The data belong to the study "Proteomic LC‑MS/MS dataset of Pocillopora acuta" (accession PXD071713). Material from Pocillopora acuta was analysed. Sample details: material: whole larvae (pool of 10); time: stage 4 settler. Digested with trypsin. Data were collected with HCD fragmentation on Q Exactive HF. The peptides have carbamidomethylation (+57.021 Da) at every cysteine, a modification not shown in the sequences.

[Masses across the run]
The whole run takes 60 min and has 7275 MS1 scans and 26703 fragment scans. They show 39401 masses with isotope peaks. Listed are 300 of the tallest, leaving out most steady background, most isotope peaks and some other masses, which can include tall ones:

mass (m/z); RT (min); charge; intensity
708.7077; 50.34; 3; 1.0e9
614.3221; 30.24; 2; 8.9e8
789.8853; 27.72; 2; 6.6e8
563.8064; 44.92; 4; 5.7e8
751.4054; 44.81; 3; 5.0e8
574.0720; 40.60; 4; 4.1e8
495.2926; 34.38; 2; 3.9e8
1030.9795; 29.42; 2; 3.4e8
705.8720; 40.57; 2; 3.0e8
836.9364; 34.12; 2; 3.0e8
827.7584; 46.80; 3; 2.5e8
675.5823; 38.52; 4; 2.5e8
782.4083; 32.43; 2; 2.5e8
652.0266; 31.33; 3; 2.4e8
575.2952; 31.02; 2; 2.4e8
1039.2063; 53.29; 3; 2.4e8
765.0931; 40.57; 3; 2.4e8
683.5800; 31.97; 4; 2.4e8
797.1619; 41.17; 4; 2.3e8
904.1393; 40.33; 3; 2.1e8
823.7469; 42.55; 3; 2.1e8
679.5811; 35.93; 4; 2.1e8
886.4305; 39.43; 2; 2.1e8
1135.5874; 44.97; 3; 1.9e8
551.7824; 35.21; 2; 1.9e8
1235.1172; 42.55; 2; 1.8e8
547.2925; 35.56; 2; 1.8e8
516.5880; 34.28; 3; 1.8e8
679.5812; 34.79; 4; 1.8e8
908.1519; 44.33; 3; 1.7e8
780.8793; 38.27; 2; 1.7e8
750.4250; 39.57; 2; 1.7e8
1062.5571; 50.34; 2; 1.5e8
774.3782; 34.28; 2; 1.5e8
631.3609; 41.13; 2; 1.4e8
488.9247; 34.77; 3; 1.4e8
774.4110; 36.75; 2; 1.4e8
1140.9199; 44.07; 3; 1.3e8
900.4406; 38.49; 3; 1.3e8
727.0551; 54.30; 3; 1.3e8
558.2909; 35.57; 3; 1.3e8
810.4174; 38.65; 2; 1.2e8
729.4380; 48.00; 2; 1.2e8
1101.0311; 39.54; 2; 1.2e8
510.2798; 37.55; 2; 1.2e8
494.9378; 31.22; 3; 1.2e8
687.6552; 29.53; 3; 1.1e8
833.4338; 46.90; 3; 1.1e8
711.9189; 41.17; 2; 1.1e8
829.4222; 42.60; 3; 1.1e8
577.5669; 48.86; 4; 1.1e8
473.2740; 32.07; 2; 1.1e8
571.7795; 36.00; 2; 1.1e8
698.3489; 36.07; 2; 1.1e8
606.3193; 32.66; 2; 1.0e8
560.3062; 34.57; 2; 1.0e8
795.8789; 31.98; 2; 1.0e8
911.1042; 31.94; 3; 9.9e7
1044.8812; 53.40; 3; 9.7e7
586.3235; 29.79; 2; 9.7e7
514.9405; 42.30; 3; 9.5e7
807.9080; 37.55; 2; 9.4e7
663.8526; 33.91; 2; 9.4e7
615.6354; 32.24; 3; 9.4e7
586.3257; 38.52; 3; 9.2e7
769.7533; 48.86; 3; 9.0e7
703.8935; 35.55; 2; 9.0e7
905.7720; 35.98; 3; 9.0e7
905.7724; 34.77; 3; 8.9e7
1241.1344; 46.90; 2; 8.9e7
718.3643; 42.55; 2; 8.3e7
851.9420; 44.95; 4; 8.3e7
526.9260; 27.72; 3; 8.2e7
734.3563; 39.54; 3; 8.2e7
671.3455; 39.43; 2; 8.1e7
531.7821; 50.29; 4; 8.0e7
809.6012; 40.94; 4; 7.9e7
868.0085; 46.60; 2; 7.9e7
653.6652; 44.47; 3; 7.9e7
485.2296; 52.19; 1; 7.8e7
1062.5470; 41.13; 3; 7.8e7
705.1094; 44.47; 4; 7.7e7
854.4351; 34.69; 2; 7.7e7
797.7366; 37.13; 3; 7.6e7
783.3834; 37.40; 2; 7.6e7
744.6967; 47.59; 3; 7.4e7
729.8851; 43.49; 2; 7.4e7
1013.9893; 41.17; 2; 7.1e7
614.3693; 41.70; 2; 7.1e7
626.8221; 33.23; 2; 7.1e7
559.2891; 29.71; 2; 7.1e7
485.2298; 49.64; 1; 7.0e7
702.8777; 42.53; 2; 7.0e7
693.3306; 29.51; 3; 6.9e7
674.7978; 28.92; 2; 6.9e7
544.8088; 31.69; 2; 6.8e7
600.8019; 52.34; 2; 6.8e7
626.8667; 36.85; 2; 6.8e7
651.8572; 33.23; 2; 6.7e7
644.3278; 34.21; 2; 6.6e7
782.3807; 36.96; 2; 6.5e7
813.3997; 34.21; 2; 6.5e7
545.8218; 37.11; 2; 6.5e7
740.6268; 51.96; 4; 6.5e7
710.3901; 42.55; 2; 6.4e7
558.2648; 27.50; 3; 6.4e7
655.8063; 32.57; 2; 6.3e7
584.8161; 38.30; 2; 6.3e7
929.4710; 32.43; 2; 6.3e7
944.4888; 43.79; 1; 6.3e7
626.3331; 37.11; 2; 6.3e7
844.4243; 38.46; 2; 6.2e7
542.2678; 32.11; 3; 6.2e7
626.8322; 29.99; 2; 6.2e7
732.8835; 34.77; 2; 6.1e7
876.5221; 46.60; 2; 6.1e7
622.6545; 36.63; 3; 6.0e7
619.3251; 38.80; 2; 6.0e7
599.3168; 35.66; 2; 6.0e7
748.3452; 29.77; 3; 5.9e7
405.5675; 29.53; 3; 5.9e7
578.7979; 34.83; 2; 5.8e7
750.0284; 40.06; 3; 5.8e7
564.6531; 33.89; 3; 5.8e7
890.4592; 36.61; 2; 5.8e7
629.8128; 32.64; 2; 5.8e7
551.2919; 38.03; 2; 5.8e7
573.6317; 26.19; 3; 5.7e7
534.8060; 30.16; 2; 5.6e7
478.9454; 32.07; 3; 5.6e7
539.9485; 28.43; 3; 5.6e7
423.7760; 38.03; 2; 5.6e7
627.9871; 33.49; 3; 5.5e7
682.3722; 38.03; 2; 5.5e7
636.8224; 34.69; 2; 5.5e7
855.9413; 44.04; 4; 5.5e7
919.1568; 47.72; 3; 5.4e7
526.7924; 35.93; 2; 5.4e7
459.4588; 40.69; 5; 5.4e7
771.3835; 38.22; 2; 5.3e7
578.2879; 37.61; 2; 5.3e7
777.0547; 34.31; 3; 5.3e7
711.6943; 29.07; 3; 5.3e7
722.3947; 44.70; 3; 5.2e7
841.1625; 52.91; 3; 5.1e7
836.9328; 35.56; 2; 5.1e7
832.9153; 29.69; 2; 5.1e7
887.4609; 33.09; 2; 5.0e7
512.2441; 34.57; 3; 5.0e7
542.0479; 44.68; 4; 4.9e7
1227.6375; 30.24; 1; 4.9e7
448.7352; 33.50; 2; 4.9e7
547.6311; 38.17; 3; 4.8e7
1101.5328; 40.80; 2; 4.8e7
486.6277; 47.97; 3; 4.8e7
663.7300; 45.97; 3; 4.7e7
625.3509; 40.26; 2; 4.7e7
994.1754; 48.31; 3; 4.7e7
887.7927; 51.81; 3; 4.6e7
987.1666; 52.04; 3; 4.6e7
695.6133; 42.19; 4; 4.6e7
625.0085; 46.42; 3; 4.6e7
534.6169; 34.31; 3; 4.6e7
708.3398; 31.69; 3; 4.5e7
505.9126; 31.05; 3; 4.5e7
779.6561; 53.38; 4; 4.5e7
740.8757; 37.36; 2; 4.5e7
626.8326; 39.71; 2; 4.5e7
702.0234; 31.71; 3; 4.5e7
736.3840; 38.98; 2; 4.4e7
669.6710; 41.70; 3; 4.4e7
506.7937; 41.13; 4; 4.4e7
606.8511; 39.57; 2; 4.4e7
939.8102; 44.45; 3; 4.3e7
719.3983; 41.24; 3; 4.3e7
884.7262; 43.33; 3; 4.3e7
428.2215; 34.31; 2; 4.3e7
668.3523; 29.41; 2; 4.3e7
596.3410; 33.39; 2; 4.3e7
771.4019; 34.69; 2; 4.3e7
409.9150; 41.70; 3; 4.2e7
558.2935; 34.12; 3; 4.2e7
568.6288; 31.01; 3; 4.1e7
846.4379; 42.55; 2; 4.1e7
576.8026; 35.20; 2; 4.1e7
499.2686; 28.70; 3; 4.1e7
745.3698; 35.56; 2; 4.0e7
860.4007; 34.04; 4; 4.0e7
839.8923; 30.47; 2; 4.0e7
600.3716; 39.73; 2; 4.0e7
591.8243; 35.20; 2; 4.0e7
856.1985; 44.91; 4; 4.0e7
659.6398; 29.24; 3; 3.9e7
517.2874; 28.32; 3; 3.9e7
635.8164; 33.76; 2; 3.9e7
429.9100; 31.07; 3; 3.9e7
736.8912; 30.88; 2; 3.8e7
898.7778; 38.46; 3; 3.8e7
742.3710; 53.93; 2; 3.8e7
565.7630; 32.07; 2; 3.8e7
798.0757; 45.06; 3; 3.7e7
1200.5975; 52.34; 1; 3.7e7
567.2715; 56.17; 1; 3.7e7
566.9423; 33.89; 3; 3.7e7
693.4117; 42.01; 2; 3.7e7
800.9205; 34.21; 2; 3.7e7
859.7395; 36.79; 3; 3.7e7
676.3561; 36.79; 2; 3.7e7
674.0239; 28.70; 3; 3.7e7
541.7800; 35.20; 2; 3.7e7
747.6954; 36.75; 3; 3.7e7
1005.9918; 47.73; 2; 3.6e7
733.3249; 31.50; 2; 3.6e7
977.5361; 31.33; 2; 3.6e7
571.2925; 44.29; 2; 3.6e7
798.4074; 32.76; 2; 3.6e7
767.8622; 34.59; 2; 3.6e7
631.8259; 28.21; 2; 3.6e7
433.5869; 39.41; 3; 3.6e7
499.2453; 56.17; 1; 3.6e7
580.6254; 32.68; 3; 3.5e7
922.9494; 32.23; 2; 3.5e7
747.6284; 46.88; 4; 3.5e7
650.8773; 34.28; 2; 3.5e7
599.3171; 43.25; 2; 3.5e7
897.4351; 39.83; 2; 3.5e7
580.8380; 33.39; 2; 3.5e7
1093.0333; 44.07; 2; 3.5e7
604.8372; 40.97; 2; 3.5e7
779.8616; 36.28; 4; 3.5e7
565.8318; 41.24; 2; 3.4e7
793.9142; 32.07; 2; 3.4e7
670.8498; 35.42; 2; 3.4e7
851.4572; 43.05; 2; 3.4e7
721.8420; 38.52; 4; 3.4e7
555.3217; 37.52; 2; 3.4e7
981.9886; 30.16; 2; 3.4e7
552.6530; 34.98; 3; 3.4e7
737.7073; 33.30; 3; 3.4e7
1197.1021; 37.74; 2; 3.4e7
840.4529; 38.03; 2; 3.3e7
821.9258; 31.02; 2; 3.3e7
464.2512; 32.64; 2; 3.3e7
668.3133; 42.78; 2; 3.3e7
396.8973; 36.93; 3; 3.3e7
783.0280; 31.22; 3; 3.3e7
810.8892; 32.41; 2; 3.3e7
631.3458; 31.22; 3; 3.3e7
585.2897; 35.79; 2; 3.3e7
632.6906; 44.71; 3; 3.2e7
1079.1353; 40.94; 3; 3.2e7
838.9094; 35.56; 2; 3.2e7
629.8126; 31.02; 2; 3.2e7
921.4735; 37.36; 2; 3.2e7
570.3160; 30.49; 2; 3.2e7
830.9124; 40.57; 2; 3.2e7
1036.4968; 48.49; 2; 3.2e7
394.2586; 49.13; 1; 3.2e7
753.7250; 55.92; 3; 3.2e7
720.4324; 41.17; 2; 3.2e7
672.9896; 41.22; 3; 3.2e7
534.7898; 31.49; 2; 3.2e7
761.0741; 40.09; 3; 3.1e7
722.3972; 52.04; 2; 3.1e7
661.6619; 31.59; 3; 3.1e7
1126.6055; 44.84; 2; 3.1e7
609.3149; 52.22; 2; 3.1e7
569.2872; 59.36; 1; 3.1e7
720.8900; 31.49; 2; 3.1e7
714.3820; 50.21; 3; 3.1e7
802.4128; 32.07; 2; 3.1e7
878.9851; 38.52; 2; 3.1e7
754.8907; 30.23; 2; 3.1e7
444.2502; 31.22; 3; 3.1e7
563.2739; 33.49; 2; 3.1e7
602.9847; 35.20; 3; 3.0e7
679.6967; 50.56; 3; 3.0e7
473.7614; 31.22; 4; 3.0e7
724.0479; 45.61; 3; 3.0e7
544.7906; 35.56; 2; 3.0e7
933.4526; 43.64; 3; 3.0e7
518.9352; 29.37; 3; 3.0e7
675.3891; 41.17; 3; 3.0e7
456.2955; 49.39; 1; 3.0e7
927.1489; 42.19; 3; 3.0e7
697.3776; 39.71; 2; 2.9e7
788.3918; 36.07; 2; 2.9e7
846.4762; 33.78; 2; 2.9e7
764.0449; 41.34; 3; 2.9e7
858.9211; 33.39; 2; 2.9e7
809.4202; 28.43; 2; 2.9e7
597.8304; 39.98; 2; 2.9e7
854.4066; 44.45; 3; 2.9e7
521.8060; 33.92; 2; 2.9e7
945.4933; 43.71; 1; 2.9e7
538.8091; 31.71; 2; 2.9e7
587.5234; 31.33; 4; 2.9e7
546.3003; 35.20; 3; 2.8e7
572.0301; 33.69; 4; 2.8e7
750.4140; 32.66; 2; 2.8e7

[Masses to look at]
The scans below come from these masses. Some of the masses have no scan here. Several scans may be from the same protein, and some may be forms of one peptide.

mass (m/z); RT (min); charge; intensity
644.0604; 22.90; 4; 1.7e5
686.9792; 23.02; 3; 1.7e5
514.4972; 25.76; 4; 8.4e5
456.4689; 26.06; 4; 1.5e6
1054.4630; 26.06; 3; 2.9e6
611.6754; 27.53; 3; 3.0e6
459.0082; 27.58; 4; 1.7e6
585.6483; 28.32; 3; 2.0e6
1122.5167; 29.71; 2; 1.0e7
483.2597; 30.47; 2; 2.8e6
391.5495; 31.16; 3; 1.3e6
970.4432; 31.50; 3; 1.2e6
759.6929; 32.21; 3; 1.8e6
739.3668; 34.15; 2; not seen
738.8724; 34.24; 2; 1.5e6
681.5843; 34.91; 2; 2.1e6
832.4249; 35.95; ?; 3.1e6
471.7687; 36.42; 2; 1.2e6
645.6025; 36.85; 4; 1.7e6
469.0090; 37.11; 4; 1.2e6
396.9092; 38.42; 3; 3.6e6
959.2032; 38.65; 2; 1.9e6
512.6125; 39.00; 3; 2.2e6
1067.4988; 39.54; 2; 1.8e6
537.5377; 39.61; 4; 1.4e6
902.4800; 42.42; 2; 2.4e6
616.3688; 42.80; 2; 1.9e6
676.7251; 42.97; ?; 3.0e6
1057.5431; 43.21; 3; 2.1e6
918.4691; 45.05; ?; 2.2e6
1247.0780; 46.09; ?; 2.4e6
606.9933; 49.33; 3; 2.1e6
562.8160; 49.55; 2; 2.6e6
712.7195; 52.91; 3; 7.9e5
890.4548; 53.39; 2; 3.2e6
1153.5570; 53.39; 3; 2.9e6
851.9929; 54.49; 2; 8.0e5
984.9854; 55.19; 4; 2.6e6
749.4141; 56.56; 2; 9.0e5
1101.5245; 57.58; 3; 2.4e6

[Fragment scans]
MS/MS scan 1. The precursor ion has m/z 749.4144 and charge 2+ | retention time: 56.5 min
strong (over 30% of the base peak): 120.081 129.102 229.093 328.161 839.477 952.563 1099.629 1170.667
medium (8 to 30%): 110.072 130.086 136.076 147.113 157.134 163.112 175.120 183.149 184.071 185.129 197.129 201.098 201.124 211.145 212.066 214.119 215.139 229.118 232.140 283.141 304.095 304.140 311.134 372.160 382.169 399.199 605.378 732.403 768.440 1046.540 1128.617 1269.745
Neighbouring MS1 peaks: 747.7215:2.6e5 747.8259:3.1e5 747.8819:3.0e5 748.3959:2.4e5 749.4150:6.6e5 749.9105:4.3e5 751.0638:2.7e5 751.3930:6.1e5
ID: NNVAFLAYFLLGR [confident, 99%]
From: Coatomer subunit beta' (pdam_00003082, A0A3M6T9T2, Pocillopora damicornis)
Peak assignments:
229.093  b2
1170.667  y10
1099.629  y9
328.161  b3
120.081  immonium F
839.477  y7
952.563  y8
136.076  immonium Y
768.440  y6
212.066  b2-17
1269.745  y11
311.134  b3-17
175.120  y1
399.199  b4
605.378  y5
232.140  y2
382.169  b4-17
214.119  internal-NV
185.129  internal-LA
157.134  internal-LA-28
201.098  a2

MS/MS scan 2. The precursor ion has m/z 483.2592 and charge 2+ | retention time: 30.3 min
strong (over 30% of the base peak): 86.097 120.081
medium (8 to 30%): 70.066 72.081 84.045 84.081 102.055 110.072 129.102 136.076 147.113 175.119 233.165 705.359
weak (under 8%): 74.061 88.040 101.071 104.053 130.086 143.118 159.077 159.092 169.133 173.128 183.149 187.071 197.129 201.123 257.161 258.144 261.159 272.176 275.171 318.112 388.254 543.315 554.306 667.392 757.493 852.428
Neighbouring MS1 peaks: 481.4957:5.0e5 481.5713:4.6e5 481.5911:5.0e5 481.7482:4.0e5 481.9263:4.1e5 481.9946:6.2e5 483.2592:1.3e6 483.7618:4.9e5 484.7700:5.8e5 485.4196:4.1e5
ID: LFGEMLQK [confident, 99%]
From: Adenylyltransferase and sulfurtransferase MOCS3 homolog (pdam_00020438, A0A3M6UN16, Pocillopora damicornis)
Peak assignments:
86.097  immonium L/I
120.081  immonium F
129.102  y1-18
233.165  a2
84.081  immonium K-17
705.359  y6
147.113  y1
102.055  immonium E
84.045  immonium E-18
130.086  y1-17
852.428  y7
258.144  y2-17
159.077  internal-GE-28
275.171  y2
101.071  immonium Q
261.159  b2
318.112  internal-GEM
104.053  immonium M
388.254  y3
187.071  internal-GE
257.161  y2-18

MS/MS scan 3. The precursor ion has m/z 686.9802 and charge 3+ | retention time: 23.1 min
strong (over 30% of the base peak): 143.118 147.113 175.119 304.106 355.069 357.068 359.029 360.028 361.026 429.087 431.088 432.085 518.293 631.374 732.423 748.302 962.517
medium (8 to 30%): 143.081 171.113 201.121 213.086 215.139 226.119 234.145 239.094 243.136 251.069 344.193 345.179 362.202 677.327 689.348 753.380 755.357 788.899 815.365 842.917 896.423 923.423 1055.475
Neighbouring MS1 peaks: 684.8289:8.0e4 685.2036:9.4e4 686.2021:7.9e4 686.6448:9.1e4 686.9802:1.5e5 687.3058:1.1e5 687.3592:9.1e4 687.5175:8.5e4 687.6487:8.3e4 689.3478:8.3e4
ID: GFDHYQTSCTETLGVQSK picked at isotope +1 [fairly confident, 90%]
From: Sushi, von Willebrand factor type A, EGF and pentraxin domain-containing protein 1 (pdam_00018331, A0A3M6TIX2, Pocillopora damicornis)
Peak assignments:
518.293  y5
732.423  y7
147.113  y1
631.374  y6
748.302  b6
962.517  y9
234.145  y2
344.193  y3-18
362.202  y3
345.179  y3-17

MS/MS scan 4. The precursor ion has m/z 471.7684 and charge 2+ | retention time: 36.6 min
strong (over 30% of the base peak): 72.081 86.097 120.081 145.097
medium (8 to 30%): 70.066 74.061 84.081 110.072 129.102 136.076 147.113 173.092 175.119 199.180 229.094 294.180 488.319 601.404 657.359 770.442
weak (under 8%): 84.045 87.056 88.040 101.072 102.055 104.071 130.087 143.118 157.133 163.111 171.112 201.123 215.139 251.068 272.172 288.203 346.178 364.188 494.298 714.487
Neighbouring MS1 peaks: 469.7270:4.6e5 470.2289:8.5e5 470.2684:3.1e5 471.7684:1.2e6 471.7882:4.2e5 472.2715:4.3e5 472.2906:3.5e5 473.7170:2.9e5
ID: TALYSLFK [confident, 99%]
From: Endothelin-converting enzyme 1 (pdam_00010993, A0A3M6U4E4, Pocillopora damicornis)
Peak assignments:
86.097  immonium L/I
120.081  immonium F
145.097  a2
173.092  b2
129.102  y1-18
84.081  immonium K-17
74.061  a1
770.442  y6
136.076  immonium Y
147.113  y1
657.359  y5
294.180  y2
494.298  y4
201.123  internal-SL
130.087  y1-17
346.178  internal-LYS-18
364.188  internal-LYS

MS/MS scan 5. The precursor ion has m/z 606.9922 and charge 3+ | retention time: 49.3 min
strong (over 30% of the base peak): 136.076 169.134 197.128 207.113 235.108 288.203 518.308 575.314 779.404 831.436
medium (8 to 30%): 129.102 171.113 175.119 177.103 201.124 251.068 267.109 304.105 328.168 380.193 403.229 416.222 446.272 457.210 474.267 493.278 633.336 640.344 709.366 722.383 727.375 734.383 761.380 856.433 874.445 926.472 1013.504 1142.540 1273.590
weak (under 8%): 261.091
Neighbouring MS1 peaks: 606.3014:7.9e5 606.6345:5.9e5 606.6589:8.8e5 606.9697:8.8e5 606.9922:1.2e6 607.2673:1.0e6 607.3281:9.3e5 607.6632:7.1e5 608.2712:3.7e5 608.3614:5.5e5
ID: EHLLFSFIPTDPFVR picked at isotope +1 [confident, 99%]
From: Hemicentin-1 (PMEA_00007633, A0AAU9WLB4, Pocillopora meandrina)
Peak assignments:
518.308  y4
831.436  y7
175.119  y1
416.222  y7^2
709.366  b6-18
380.193  b3
856.433  b7-18
734.383  y6
727.375  b6
874.445  b7
640.344  b5
493.278  b4
633.336  y5
267.109  b2

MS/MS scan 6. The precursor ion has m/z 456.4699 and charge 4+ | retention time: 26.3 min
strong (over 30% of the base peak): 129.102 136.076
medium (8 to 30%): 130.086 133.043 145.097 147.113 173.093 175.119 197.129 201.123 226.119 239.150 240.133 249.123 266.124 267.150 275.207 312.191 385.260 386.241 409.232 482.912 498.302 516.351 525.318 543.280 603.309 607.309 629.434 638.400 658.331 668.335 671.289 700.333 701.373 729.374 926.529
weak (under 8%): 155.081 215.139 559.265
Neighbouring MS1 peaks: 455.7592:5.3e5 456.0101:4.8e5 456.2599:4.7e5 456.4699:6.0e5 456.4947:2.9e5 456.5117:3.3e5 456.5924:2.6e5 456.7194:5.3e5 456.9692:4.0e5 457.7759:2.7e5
ID: not identified

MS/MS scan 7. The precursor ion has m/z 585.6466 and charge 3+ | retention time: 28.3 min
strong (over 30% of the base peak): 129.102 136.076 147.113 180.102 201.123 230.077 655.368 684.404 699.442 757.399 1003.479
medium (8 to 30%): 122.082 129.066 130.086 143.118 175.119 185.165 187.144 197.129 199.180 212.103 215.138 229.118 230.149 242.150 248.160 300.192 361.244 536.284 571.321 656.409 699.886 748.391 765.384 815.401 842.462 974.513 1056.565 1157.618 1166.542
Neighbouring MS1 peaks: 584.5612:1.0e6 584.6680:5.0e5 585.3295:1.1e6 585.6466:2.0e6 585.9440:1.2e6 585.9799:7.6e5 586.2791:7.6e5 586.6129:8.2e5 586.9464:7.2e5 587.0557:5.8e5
ID: AGIDLQTHTSIQEITK [confident, 99%]
From: glutathione-disulfide reductase (pdam_00015501, A0A3M6UPZ4, Pocillopora damicornis)
Peak assignments:
129.102  y1-18
757.399  y13^2
147.113  y1
230.149  y2-18
248.160  y2
130.086  y1-17
842.462  y15^2
1157.618  y10
699.886  y12^2
129.066  b2
1056.565  y9
748.391  y13-18^2
242.150  b3
361.244  y3
Likely also present: LM(ox)DTLYSTCPHFVR, charge 3, m/z 585.94; its peaks: y1 175.119, y5 655.368, y6 815.401, y8 1003.479, y9 1166.542

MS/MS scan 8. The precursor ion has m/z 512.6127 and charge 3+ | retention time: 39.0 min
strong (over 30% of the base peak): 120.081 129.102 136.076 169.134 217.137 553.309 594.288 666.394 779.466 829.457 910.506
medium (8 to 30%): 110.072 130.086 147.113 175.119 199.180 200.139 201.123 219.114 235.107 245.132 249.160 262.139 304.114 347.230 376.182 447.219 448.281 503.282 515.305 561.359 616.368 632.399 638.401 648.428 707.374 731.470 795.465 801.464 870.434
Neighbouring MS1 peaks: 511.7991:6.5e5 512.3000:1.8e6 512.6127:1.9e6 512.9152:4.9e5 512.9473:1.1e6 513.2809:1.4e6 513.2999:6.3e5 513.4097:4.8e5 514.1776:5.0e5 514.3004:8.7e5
ID: DRPLALYIFANDK [confident, 99%]
From: Aldehyde dehydrogenase (pdam_00015154, A0A3M6UEW9, Pocillopora damicornis)
Peak assignments:
136.076  immonium Y
666.394  b6
594.288  y5
120.081  immonium F
829.457  b7
553.309  b5
129.102  y1-18
147.113  y1
707.374  y6
447.219  y4
638.401  a6
262.139  y2
376.182  y3
801.464  a7
130.086  y1-17
219.114  internal-FA
870.434  y7
Likely also present: IMFALTSIK, charge 2, m/z 512.30; its peaks: b2 245.132, y3 347.230, y5 561.359, y6 632.399, y7 779.466, y8 910.506

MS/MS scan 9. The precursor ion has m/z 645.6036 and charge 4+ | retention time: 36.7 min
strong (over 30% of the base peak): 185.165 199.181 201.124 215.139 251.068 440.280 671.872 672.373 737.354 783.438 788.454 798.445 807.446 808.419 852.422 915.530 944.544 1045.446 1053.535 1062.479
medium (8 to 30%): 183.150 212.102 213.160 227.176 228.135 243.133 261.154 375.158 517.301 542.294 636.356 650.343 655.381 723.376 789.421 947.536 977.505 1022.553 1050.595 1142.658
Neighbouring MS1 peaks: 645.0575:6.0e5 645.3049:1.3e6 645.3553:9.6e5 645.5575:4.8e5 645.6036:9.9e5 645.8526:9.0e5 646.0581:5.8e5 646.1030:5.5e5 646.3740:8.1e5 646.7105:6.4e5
ID: NPKPSAQEIGTLAENLGLDKEVVR picked at isotope +1 [fairly confident, 90%]
From: POU domain protein (pdam_00001536, A0A3M6U5D9, Pocillopora damicornis)
Peak assignments:
852.422  b8
915.530  y8
807.446  y15^2
672.373  y12^2 iso1
671.872  y12^2
798.445  y15-18^2
636.356  y11^2
212.102  b2
723.376  b7
1142.658  y10

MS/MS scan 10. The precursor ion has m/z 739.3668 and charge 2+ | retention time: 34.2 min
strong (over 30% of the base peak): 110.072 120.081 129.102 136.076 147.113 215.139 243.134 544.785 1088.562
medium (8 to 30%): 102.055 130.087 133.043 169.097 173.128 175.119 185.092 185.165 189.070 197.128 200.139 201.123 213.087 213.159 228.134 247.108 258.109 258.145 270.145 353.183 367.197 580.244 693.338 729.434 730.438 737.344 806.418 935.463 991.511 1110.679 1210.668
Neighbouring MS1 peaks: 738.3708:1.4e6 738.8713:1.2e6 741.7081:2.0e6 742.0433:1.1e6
ID: LEEGIELLCSTGR picked at isotope +1 [fairly confident, 90%]
From: Coatomer subunit beta' (pdam_00003082, A0A3M6T9T2, Pocillopora damicornis)
Peak assignments:
215.139  a2
243.134  b2
935.463  y8
175.119  y1
102.055  immonium E
806.418  y7
693.338  y6
133.043  immonium C(cam)
580.244  y5

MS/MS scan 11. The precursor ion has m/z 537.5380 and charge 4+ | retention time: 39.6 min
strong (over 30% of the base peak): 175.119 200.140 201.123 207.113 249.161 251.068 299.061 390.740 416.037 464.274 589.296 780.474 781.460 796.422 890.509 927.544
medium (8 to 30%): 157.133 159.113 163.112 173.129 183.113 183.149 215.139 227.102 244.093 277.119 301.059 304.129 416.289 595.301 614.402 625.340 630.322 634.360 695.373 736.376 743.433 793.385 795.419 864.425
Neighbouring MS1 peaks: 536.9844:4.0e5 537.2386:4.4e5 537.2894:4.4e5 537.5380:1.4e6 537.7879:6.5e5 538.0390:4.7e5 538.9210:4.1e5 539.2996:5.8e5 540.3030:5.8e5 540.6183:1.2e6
ID: SFKPEFGAENIFGGHLLGVK [fairly confident, 90%]
From: Coatomer subunit beta' (pdam_00003082, A0A3M6T9T2, Pocillopora damicornis)
Peak assignments:
927.544  y9
780.474  y8
464.274  y9^2
207.113  a2
390.740  y8^2
589.296  b5
793.385  b7
416.289  y4
864.425  b8
736.376  b6

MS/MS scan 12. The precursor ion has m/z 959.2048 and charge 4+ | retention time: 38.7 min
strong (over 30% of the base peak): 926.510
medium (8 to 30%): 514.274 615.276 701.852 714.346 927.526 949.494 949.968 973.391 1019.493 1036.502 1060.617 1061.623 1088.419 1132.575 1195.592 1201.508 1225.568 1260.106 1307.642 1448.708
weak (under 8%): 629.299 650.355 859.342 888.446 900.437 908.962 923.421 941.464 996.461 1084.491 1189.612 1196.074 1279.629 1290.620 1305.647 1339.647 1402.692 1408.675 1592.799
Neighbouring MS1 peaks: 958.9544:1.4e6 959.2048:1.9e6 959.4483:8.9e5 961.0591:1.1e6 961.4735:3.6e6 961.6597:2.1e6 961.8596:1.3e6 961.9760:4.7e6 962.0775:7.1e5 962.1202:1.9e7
ID: IRDM(ox)ETGTVLFEIAKPDNIDDEIIDNDDDPNAGR picked at isotope +1 [fairly confident, 90%]
From: GMP phosphodiesterase delta subunit domain-containing protein (pdam_00000323, A0A3M6UK37, Pocillopora damicornis)
Peak assignments:
514.274  y5
1088.419  y10
1201.508  y11
1260.106  b22^2
1019.493  b9
973.391  y9
1195.592  b21^2
1132.575  b10
1307.642  b23-18^2
629.299  y6
1279.629  b11
1408.675  b12
859.342  y8
1592.799  b14

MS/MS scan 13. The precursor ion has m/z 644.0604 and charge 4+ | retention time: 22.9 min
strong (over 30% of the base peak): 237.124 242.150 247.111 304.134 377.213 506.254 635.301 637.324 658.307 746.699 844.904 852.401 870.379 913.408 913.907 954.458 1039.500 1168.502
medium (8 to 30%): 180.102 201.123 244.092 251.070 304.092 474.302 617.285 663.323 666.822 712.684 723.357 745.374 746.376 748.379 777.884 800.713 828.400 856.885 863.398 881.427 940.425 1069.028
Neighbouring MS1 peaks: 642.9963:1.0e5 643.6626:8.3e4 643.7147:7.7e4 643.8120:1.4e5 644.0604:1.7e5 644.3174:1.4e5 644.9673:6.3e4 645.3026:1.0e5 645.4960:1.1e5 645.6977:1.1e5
ID: unknown

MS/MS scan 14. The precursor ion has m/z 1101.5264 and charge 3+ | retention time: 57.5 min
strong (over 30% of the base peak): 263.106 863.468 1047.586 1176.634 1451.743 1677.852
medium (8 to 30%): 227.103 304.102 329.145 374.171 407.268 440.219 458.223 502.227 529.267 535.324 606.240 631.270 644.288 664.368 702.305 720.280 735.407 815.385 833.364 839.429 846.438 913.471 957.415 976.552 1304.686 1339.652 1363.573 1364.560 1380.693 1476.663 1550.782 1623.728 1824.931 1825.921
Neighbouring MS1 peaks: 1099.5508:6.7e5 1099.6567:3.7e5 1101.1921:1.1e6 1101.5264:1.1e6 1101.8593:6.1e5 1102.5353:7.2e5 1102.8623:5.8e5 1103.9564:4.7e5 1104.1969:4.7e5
ID: AADSLADPSEYENLFPEFQEALQAEQFLK picked at isotope +2 [confident, 99%]
From: Coatomer subunit beta' (pdam_00003082, A0A3M6T9T2, Pocillopora damicornis)
Peak assignments:
1677.852  y14
1451.743  y12
1176.634  y10
1047.586  y9
863.468  y7
735.407  y6
976.552  y8
227.103  internal-PE
839.429  y14^2
1476.663  b14
644.288  b7
374.171  internal-FPE
1623.728  b15
1825.921  y15 iso1
631.270  internal-PEFQE
1363.573  b13
1304.686  y11
846.438  y7-17
529.267  b6
458.223  b5
1824.931  y15
664.368  y5
535.324  y4
606.240  internal-PSEYE
957.415  b10
440.219  b5-18
329.145  internal-QEA
407.268  y3

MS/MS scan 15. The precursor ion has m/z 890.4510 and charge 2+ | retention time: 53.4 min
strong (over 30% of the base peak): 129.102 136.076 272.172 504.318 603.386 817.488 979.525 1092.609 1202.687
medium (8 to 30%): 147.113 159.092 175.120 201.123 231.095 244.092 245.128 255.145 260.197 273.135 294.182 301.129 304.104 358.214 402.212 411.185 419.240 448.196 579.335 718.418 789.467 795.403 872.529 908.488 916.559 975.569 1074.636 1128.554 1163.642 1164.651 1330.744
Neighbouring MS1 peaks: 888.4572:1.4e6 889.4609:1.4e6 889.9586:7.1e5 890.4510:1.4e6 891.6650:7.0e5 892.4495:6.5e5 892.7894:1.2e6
ID: (pyro)-QLADQLGLEFFETSAK [tentative, 60%]; else GESGAATNYISRNQALK [doubtful, 5%]
From: Ras-related protein Rab-3 (pdam_00006144, A0A3M6TEB3, Pocillopora damicornis), if the peptide is right
Peak assignments (first sequence):
129.102  y1-18
1128.554  y10
147.113  y1
201.123  y2-17
411.185  b4

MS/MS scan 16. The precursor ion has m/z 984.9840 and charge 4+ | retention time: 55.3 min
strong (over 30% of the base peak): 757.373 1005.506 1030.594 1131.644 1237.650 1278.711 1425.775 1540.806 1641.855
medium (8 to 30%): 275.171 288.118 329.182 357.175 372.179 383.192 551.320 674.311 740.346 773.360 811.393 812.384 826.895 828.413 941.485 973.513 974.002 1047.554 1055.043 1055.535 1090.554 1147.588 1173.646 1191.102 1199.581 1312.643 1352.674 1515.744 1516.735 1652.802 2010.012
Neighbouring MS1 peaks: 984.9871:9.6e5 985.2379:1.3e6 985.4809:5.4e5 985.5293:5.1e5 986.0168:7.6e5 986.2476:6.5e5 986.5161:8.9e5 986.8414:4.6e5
ID: unidentified

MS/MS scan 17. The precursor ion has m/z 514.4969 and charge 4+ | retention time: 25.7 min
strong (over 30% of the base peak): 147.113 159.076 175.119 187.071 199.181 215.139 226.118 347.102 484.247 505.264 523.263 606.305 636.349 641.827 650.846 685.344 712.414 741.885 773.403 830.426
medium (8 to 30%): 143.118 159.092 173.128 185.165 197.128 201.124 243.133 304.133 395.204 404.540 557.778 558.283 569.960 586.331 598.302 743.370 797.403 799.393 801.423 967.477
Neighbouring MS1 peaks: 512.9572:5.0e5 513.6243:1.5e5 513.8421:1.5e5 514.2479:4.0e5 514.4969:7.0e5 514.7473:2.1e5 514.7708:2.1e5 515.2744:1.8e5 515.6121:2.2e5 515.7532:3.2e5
ID: ADCPQLSAPFHGHIQGYR picked at isotope +1 [confident, 98%]
From: Sushi, von Willebrand factor type A, EGF and pentraxin domain-containing protein 1 (pdam_00018331, A0A3M6TIX2, Pocillopora damicornis)
Peak assignments:
606.305  y10^2
830.426  y7
484.247  y8^2
226.118  internal-PQ
175.119  y1
741.885  y13^2
685.344  y12^2
641.827  y11^2
159.076  a2
187.071  b2
347.102  b3
636.349  y5
773.403  y6
523.263  y4
967.477  y8
201.124  internal-LS
558.283  y9^2 iso1
557.778  y9^2
797.403  y14-17^2
404.540  y10^3
569.960  y15^3
173.128  internal-LS-28
395.204  y3

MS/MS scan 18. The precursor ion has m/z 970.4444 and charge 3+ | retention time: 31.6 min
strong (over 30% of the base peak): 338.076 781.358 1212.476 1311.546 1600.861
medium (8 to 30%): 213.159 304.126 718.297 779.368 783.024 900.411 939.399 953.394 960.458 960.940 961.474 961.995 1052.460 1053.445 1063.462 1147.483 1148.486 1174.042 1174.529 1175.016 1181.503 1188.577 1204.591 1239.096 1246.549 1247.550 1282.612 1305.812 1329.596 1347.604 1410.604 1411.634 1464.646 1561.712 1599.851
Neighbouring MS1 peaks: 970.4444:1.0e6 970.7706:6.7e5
ID: SCSFHVTVNDVTPPSVQNCPASFSDR picked at isotope +1 [fairly confident, 90%]
From: Hemicentin-1 (PMEA_00007633, A0AAU9WLB4, Pocillopora meandrina)
Peak assignments:
781.358  y14^2
1561.712  y14
1148.486  b10 iso1
1347.604  b12
1247.550  b11 iso1
1329.596  b12-18
779.368  y7
1464.646  y13
1053.445  y9
1147.483  b10
1246.549  b11
718.297  b6
1181.503  y10
939.399  y8
900.411  b8-18

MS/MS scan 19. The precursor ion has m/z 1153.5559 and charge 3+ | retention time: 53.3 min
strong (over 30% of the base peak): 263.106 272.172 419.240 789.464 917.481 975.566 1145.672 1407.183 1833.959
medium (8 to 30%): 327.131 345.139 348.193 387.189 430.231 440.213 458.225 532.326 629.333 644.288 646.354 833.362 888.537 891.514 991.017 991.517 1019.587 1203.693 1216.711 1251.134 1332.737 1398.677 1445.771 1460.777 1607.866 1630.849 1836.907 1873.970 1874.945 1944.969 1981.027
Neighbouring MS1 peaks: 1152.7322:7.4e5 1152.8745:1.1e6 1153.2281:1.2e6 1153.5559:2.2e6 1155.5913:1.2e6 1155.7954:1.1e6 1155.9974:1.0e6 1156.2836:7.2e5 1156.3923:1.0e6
ID: AADSLADPSEYENLFPEFQEALQAEQFLKR picked at isotope +2 [leaning, 75%]; else AADSLADPSEYEN(deam)LFPEFQEALQAEQFLKR picked at isotope +1 [doubtful, 15%]
From: Coatomer subunit beta' (pdam_00003082, A0A3M6T9T2, Pocillopora damicornis)
Peak assignments (first sequence):
1833.959  y15
1407.183  y23^2
917.481  y15^2
1981.027  y16
1332.737  y11
991.517  y16^2 iso1
458.225  b5
345.139  b4
440.213  b5-18
430.231  a5
891.514  y7
991.017  y16^2
644.288  b7
327.131  b4-18
1203.693  y10
1460.777  y12
387.189  internal-ADSL
1607.866  y13
1398.677  y23-17^2

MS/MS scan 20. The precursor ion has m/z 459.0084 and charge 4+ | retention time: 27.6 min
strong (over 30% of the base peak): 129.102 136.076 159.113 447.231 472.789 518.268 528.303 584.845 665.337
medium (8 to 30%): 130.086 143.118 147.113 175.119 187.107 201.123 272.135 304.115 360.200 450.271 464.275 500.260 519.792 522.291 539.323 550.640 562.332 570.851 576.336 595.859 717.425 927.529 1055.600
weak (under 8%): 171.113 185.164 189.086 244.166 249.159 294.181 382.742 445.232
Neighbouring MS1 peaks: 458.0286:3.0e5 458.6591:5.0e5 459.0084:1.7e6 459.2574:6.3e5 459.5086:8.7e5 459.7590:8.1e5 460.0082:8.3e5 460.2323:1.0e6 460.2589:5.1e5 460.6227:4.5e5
ID: IKRPPTAYQLFASANR [confident, 99%]
From: HMG box domain-containing protein (pdam_00013114, A0A3M6TWC6, Pocillopora damicornis)
Peak assignments:
518.268  y5
136.076  immonium Y
447.231  y4
528.303  b9^2
584.845  b10^2
665.337  y6
175.119  y1
464.275  b8^2
519.792  b9-17^2
360.200  y3
1055.600  b9
500.260  y5-18
576.336  b10-17^2
272.135  y2-17
382.742  b7^2
445.232  y8-17^2

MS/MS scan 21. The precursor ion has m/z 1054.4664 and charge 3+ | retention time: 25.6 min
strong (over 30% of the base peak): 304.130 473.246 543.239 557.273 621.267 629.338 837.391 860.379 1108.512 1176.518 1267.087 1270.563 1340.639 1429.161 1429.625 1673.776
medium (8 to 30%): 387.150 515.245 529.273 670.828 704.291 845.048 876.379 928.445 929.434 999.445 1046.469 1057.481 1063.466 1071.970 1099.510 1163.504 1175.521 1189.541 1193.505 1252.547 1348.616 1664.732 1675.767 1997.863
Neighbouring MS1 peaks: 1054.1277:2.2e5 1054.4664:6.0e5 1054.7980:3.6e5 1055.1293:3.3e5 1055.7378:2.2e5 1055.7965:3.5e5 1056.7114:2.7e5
ID: no reliable match

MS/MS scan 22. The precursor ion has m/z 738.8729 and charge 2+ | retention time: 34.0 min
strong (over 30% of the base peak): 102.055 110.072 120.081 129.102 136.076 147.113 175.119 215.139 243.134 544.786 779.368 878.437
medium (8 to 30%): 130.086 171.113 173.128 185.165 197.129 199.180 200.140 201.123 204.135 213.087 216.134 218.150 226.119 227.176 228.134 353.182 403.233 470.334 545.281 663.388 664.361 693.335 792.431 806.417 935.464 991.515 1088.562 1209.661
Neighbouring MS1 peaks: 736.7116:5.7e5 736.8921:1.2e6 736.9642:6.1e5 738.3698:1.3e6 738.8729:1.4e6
ID: LEEGIELLCSTGR [fairly confident, 90%]
From: Coatomer subunit beta' (pdam_00003082, A0A3M6T9T2, Pocillopora damicornis)
Peak assignments:
215.139  a2
243.134  b2
102.055  immonium E
175.119  y1
935.464  y8
806.417  y7
693.335  y6
Likely also present: LGEHNIDVLEGNEQFINAAK, charge 3, m/z 737.71; its peaks: y1 147.113, b2 171.113, y2 218.150, y4 403.233, b7 779.368, b8 878.437, b9 991.515

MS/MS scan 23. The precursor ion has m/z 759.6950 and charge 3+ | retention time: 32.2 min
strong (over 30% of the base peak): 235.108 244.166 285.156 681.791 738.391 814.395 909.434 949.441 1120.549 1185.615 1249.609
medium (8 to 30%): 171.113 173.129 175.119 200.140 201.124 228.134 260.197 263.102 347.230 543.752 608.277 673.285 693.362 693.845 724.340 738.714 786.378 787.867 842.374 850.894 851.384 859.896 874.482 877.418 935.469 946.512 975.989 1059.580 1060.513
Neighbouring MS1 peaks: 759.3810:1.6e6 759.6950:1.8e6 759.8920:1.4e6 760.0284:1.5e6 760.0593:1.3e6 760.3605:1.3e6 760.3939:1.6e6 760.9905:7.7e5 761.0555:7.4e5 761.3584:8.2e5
ID: unassigned

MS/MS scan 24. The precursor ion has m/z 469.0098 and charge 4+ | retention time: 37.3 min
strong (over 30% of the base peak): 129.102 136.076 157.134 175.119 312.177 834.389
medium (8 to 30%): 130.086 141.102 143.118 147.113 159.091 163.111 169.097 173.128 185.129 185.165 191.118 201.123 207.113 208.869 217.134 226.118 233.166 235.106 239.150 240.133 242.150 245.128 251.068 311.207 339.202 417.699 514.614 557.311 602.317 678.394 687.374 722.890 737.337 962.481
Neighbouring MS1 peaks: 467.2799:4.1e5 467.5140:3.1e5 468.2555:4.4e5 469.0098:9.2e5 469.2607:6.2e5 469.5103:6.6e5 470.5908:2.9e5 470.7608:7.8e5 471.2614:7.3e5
ID: IAFPAGILQKPFYDHR [confident, 99%]
From: Endothelin-converting enzyme 1 (pdam_00010993, A0A3M6U4E4, Pocillopora damicornis)
Peak assignments:
834.389  y6
312.177  y2
136.076  immonium Y
175.119  y1
157.134  a2
185.129  b2
242.150  internal-LQ
226.118  internal-PAG
417.699  y6^2
339.202  internal-PAGI
687.374  y11^2
514.614  y13^3
141.102  internal-PA-28
217.134  internal-FP-28
722.890  y12^2
169.097  internal-PA
962.481  y7
602.317  y9^2
245.128  internal-FP
737.337  y5
557.311  b6

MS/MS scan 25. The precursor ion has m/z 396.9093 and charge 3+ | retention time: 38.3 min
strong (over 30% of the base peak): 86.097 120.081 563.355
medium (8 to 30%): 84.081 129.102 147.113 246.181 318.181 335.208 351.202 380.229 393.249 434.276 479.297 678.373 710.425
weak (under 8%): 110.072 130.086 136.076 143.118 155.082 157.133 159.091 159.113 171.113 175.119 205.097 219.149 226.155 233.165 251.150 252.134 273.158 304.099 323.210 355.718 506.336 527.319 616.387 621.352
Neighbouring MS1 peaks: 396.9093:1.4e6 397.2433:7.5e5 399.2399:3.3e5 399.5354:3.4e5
ID: KPPGVFGLFVK [confident, 99%]
From: HMG box domain-containing protein (pdam_00013114, A0A3M6TWC6, Pocillopora damicornis)
Peak assignments:
120.081  immonium F
86.097  immonium L/I
563.355  y5
479.297  b5
380.229  b4
318.181  internal-FGL
129.102  y1-18
147.113  y1
84.081  immonium K-17
351.202  internal-PPGV
393.249  y3
246.181  y2
710.425  y6
226.155  b2
130.086  y1-17
323.210  b3
506.336  y4
143.118  internal-GL-28
171.113  internal-GL
252.134  internal-PPG
205.097  internal-FG
155.082  internal-PG
355.718  y6^2

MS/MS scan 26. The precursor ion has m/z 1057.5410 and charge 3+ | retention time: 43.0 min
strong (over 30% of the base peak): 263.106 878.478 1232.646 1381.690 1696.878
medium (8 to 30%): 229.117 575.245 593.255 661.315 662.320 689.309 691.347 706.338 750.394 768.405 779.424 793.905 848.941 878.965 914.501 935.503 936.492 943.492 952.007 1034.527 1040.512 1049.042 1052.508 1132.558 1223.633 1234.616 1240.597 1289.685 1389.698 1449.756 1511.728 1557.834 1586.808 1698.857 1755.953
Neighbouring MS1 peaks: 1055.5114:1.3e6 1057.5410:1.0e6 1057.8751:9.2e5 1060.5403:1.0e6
ID: LDYSNIPTVVFSHPPIGTVGLTQEEAEQK picked at isotope +1 [fairly confident, 90%]
From: glutathione-disulfide reductase (pdam_00015501, A0A3M6UPZ4, Pocillopora damicornis)
Peak assignments:
1232.646  y23^2
1696.878  y16
593.255  b5
706.338  b6
1389.698  y13
848.941  y16^2
1132.558  y10
229.117  b2
1223.633  y23-18^2
1034.527  y19^2
575.245  b5-18
689.309  b6-17

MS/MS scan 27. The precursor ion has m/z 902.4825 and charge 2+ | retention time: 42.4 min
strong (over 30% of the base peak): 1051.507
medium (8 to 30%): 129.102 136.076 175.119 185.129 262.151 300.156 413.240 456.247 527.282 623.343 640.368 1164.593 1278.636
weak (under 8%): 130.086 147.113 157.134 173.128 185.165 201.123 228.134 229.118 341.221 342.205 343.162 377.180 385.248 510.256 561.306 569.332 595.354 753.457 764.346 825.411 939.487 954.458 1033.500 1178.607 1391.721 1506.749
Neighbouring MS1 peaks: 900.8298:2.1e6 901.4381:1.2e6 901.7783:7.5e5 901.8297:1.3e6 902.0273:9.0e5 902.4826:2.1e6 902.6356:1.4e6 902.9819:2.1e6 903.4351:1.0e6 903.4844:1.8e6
ID: IALDLNIPETYAIDSR [confident, 99%]
From: C2 domain-containing protein (pdam_00004157, A0A3M6TWL1, Pocillopora damicornis)
Peak assignments:
1051.507  y9
262.151  y2
136.076  immonium Y
1278.636  y11
413.240  b4
640.368  b6
185.129  b2
1164.593  y10
456.247  internal-LDLN
175.119  y1
623.343  b6-17
300.156  internal-ALD
228.134  internal-LN
343.162  internal-DLN
201.123  internal-LD-28
825.411  y7
753.457  b7
229.118  internal-LD
157.134  a2
1391.721  y12
1506.749  y13
341.221  internal-LNI
342.205  internal-LDL
561.306  y5
385.248  a4
1033.500  y9-18
954.458  y8
377.180  y3

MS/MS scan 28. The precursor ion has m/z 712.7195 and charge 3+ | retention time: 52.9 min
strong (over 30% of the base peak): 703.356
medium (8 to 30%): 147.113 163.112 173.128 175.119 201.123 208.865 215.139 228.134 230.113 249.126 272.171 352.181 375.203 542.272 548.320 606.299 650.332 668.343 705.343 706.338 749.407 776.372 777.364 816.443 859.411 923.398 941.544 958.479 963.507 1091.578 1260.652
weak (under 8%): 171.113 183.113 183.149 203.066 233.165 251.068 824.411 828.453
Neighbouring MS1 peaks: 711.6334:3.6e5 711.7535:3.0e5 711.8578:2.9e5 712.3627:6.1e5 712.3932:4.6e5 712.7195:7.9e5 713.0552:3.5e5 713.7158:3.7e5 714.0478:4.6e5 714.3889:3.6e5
ID: LNFVTLLNQQFIPSALCR picked at isotope +2 [tentative, 60%]; else LNFVTLLN(deam)QQFIPSALCR picked at isotope +1 [doubtful, 25%]; else LNFVTLLNQ(deam)QFIPSALCR picked at isotope +1 [doubtful, 5%]
From: Sushi, von Willebrand factor type A, EGF and pentraxin domain-containing protein 1 (pdam_00018331, A0A3M6TIX2, Pocillopora damicornis)
Peak assignments (first sequence):
703.356  y6
228.134  b2
963.507  y8
175.119  y1
816.443  y7
352.181  y6^2
375.203  b3
606.299  y5
1091.578  y9

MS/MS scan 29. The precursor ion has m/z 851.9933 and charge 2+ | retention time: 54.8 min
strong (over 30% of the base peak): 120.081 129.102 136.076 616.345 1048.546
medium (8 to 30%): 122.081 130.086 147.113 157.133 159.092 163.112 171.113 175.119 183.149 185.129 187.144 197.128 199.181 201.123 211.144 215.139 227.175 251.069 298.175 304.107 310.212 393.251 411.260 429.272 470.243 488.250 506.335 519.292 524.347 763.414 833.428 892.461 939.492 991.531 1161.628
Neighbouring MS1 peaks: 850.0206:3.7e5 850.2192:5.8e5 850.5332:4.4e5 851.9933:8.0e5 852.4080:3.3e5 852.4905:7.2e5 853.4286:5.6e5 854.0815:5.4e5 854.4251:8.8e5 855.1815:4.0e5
ID: LTLTLLGVEFPPFQK [confident, 99%]
From: C2 domain-containing protein (pdam_00004157, A0A3M6TWL1, Pocillopora damicornis)
Peak assignments:
616.345  y5
120.081  immonium F
1048.546  y9
129.102  y1-18
1161.628  y10
411.260  b4-18
215.139  b2
310.212  b3-18
763.414  y6
147.113  y1
187.144  a2
197.128  b2-18
892.461  y7
429.272  b4
991.531  y8
524.347  b5-18
470.243  internal-PPFQ
199.181  internal-LL-28
130.086  y1-17
227.175  internal-LL
519.292  y4
171.113  internal-LG

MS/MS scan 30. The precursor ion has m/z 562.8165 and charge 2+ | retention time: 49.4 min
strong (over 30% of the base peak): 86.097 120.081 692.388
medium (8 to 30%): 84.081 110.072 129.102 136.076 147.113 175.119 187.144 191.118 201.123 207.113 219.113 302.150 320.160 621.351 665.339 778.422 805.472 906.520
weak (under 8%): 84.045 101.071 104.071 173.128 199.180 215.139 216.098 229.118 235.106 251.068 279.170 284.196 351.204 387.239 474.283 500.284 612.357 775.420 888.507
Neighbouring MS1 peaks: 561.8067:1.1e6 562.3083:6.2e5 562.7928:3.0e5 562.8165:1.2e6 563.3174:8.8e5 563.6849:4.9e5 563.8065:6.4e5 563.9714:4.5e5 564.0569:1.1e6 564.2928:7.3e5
ID: AFTIAFWLR [confident, 99%]
From: Sushi, von Willebrand factor type A, EGF and pentraxin domain-containing protein 1 (pdam_00018331, A0A3M6TIX2, Pocillopora damicornis)
Peak assignments:
86.097  immonium L/I
120.081  immonium F
692.388  y5
191.118  a2
906.520  y7
621.351  y4
805.472  y6
219.113  b2
175.119  y1
187.144  internal-TI-28
302.150  b3-18
320.160  b3
474.283  y3
888.507  y7-18
215.139  internal-TI

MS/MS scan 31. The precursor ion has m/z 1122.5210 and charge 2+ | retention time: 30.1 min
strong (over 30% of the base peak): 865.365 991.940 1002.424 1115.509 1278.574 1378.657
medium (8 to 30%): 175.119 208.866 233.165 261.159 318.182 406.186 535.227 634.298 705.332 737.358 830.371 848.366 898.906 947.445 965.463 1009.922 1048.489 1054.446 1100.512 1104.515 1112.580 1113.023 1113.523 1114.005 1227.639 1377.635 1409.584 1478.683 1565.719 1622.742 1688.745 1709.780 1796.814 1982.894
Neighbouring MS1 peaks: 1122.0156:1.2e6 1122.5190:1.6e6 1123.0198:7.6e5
ID: FLGESSGSTVYLHCAVEACR picked at isotope +1 [fairly confident, 90%]
From: ZP domain-containing protein (PMEA_00025051, A0AAU9XLA2, Pocillopora meandrina)
Peak assignments:
1002.424  y8
1278.574  y10
1115.509  y9
865.365  y7
991.940  y18^2
1378.657  b13
1377.635  y11
1622.742  y14
705.332  y6
1113.523  parent-18^2 iso1
1709.780  y15
535.227  y4
1478.683  y12
406.186  y3
233.165  a2
1796.814  y16
175.119  y1
261.159  b2
898.906  y16^2
634.298  y5
1113.023  parent-18^2
318.182  b3
1565.719  y13
965.463  b10
947.445  b10-18
1982.894  y18
848.366  b9-18
1048.489  y19^2

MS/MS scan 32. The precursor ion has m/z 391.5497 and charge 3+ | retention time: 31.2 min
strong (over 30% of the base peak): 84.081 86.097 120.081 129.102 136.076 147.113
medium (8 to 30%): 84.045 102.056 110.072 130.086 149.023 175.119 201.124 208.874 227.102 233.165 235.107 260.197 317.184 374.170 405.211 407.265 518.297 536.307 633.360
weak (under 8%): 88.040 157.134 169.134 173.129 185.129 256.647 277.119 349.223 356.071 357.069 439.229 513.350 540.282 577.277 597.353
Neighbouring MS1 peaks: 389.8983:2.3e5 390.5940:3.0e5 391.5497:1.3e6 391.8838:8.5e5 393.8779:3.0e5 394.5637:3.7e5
ID: YKFTPEFLK [confident, 99%]
From: GMP phosphodiesterase delta subunit domain-containing protein (pdam_00000323, A0A3M6UK37, Pocillopora damicornis)
Peak assignments:
86.097  immonium L/I
120.081  immonium F
129.102  y1-18
136.076  immonium Y
84.081  immonium K-17
147.113  y1
130.086  y1-17
407.265  y3
260.197  y2
317.184  y5^2
518.297  y4-18
102.056  immonium E
633.360  y5
227.102  internal-PE
374.170  internal-PEF
536.307  y4
84.045  immonium E-18
540.282  b4
439.229  b3
277.119  internal-EF

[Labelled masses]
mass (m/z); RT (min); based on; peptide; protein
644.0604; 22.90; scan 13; unknown; -
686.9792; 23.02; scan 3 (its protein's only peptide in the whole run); GFDHYQTSCTETLGVQSK picked at isotope +1; Sushi, von Willebrand factor type A, EGF and pentraxin domain-containing protein 1 (A0A3M6TIX2) (rests on one peptide)
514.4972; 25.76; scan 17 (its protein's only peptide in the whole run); ADCPQLSAPFHGHIQGYR picked at isotope +1; Sushi, von Willebrand factor type A, EGF and pentraxin domain-containing protein 1 (A0A3M6TIX2) (rests on one peptide)
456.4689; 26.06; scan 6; unknown; -
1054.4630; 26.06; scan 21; unknown; -
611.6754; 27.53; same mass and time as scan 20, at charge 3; IKRPPTAYQLFASANR; HMG box domain-containing protein (A0A3M6TWC6)
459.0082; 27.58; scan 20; IKRPPTAYQLFASANR; HMG box domain-containing protein (A0A3M6TWC6)
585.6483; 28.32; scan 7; AGIDLQTHTSIQEITK; glutathione-disulfide reductase (A0A3M6UPZ4)
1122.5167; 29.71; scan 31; FLGESSGSTVYLHCAVEACR picked at isotope +1; ZP domain-containing protein (A0AAU9XLA2)
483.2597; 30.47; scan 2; LFGEMLQK; Adenylyltransferase and sulfurtransferase MOCS3 homolog (A0A3M6UN16)
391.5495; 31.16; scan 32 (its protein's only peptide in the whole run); YKFTPEFLK; GMP phosphodiesterase delta subunit domain-containing protein (A0A3M6UK37) (rests on one peptide)
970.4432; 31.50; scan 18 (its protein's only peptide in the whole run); SCSFHVTVNDVTPPSVQNCPASFSDR picked at isotope +1; Hemicentin-1 (A0AAU9WLB4) (rests on one peptide)
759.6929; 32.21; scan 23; unknown; -
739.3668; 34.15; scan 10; LEEGIELLCSTGR picked at isotope +1; Coatomer subunit beta' (A0A3M6T9T2)
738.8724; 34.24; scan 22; LEEGIELLCSTGR; Coatomer subunit beta' (A0A3M6T9T2)
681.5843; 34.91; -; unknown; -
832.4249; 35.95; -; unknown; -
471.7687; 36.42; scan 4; TALYSLFK; Endothelin-converting enzyme 1 (A0A3M6U4E4)
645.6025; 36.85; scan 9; NPKPSAQEIGTLAENLGLDKEVVR picked at isotope +1; POU domain protein (A0A3M6U5D9)
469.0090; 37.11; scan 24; IAFPAGILQKPFYDHR; Endothelin-converting enzyme 1 (A0A3M6U4E4)
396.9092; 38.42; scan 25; KPPGVFGLFVK; HMG box domain-containing protein (A0A3M6TWC6)
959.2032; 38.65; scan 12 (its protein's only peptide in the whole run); IRDM(ox)ETGTVLFEIAKPDNIDDEIIDNDDDPNAGR picked at isotope +1; GMP phosphodiesterase delta subunit domain-containing protein (A0A3M6UK37) (rests on one peptide)
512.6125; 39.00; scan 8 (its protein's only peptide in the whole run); DRPLALYIFANDK; Aldehyde dehydrogenase (A0A3M6UEW9) (rests on one peptide)
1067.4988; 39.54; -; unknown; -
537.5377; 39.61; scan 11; SFKPEFGAENIFGGHLLGVK; Coatomer subunit beta' (A0A3M6T9T2)
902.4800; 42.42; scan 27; IALDLNIPETYAIDSR; C2 domain-containing protein (A0A3M6TWL1)
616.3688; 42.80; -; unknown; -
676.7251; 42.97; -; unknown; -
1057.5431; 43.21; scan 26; LDYSNIPTVVFSHPPIGTVGLTQEEAEQK picked at isotope +1; glutathione-disulfide reductase (A0A3M6UPZ4)
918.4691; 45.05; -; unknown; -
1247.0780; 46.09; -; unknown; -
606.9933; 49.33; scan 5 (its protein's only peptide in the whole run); EHLLFSFIPTDPFVR picked at isotope +1; Hemicentin-1 (A0AAU9WLB4) (rests on one peptide)
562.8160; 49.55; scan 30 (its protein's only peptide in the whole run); AFTIAFWLR; Sushi, von Willebrand factor type A, EGF and pentraxin domain-containing protein 1 (A0A3M6TIX2) (rests on one peptide)
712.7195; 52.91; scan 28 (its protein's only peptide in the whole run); LNFVTLLNQQFIPSALCR picked at isotope +2 (uncertain); Sushi, von Willebrand factor type A, EGF and pentraxin domain-containing protein 1 (A0A3M6TIX2) (rests on one peptide)
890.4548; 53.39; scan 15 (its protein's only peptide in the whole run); (pyro)-QLADQLGLEFFETSAK (uncertain); Ras-related protein Rab-3 (A0A3M6TEB3), if the peptide is right (rests on one peptide)
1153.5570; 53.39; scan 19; AADSLADPSEYENLFPEFQEALQAEQFLKR picked at isotope +2 (uncertain); Coatomer subunit beta' (A0A3M6T9T2)
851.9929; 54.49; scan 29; LTLTLLGVEFPPFQK; C2 domain-containing protein (A0A3M6TWL1)
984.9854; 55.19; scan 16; unknown; -
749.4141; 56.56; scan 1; NNVAFLAYFLLGR; Coatomer subunit beta' (A0A3M6T9T2)
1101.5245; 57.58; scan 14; AADSLADPSEYENLFPEFQEALQAEQFLK picked at isotope +2; Coatomer subunit beta' (A0A3M6T9T2)

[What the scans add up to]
- Scans 1, 10, 11, 14, 19 and 22: 5 peptides of Coatomer subunit beta' (pdam_00003082, A0A3M6T9T2, Pocillopora damicornis). These scans cover residues 422-441, 724-749 and 783-812 of its 962 residues.
- Scans 3, 17, 28 and 30: 4 peptides of Sushi, von Willebrand factor type A, EGF and pentraxin domain-containing protein 1 (pdam_00018331, A0A3M6TIX2, Pocillopora damicornis). These scans cover residues 802-819, 1393-1401, 1640-1657 and 2144-2161 of its 2605 residues.
- Scans 4 and 24: 2 peptides of Endothelin-converting enzyme 1 (pdam_00010993, A0A3M6U4E4, Pocillopora damicornis). These scans cover residues 892-899 and 954-969 of its 1149 residues.
- Scans 5 and 18: 2 peptides of Hemicentin-1 (PMEA_00007633, A0AAU9WLB4, Pocillopora meandrina). These scans cover residues 1595-1609 and 2155-2180 of its 2562 residues.
- Scans 7 and 26: 2 peptides of glutathione-disulfide reductase (pdam_00015501, A0A3M6UPZ4, Pocillopora damicornis). These scans cover residues 341-356 and 460-488 of its 576 residues.
- Scans 12 and 32: 2 peptides of GMP phosphodiesterase delta subunit domain-containing protein (pdam_00000323, A0A3M6UK37, Pocillopora damicornis). These scans cover residues 77-110 and 114-122 of its 221 residues.
- Scans 20 and 25: 2 peptides of HMG box domain-containing protein (pdam_00013114, A0A3M6TWC6, Pocillopora damicornis). These scans cover residues 56-71 and 126-136 of its 299 residues.
- Scans 27 and 29: 2 peptides of C2 domain-containing protein (pdam_00004157, A0A3M6TWL1, Pocillopora damicornis). These scans cover residues 153-167 and 247-262 of its 419 residues.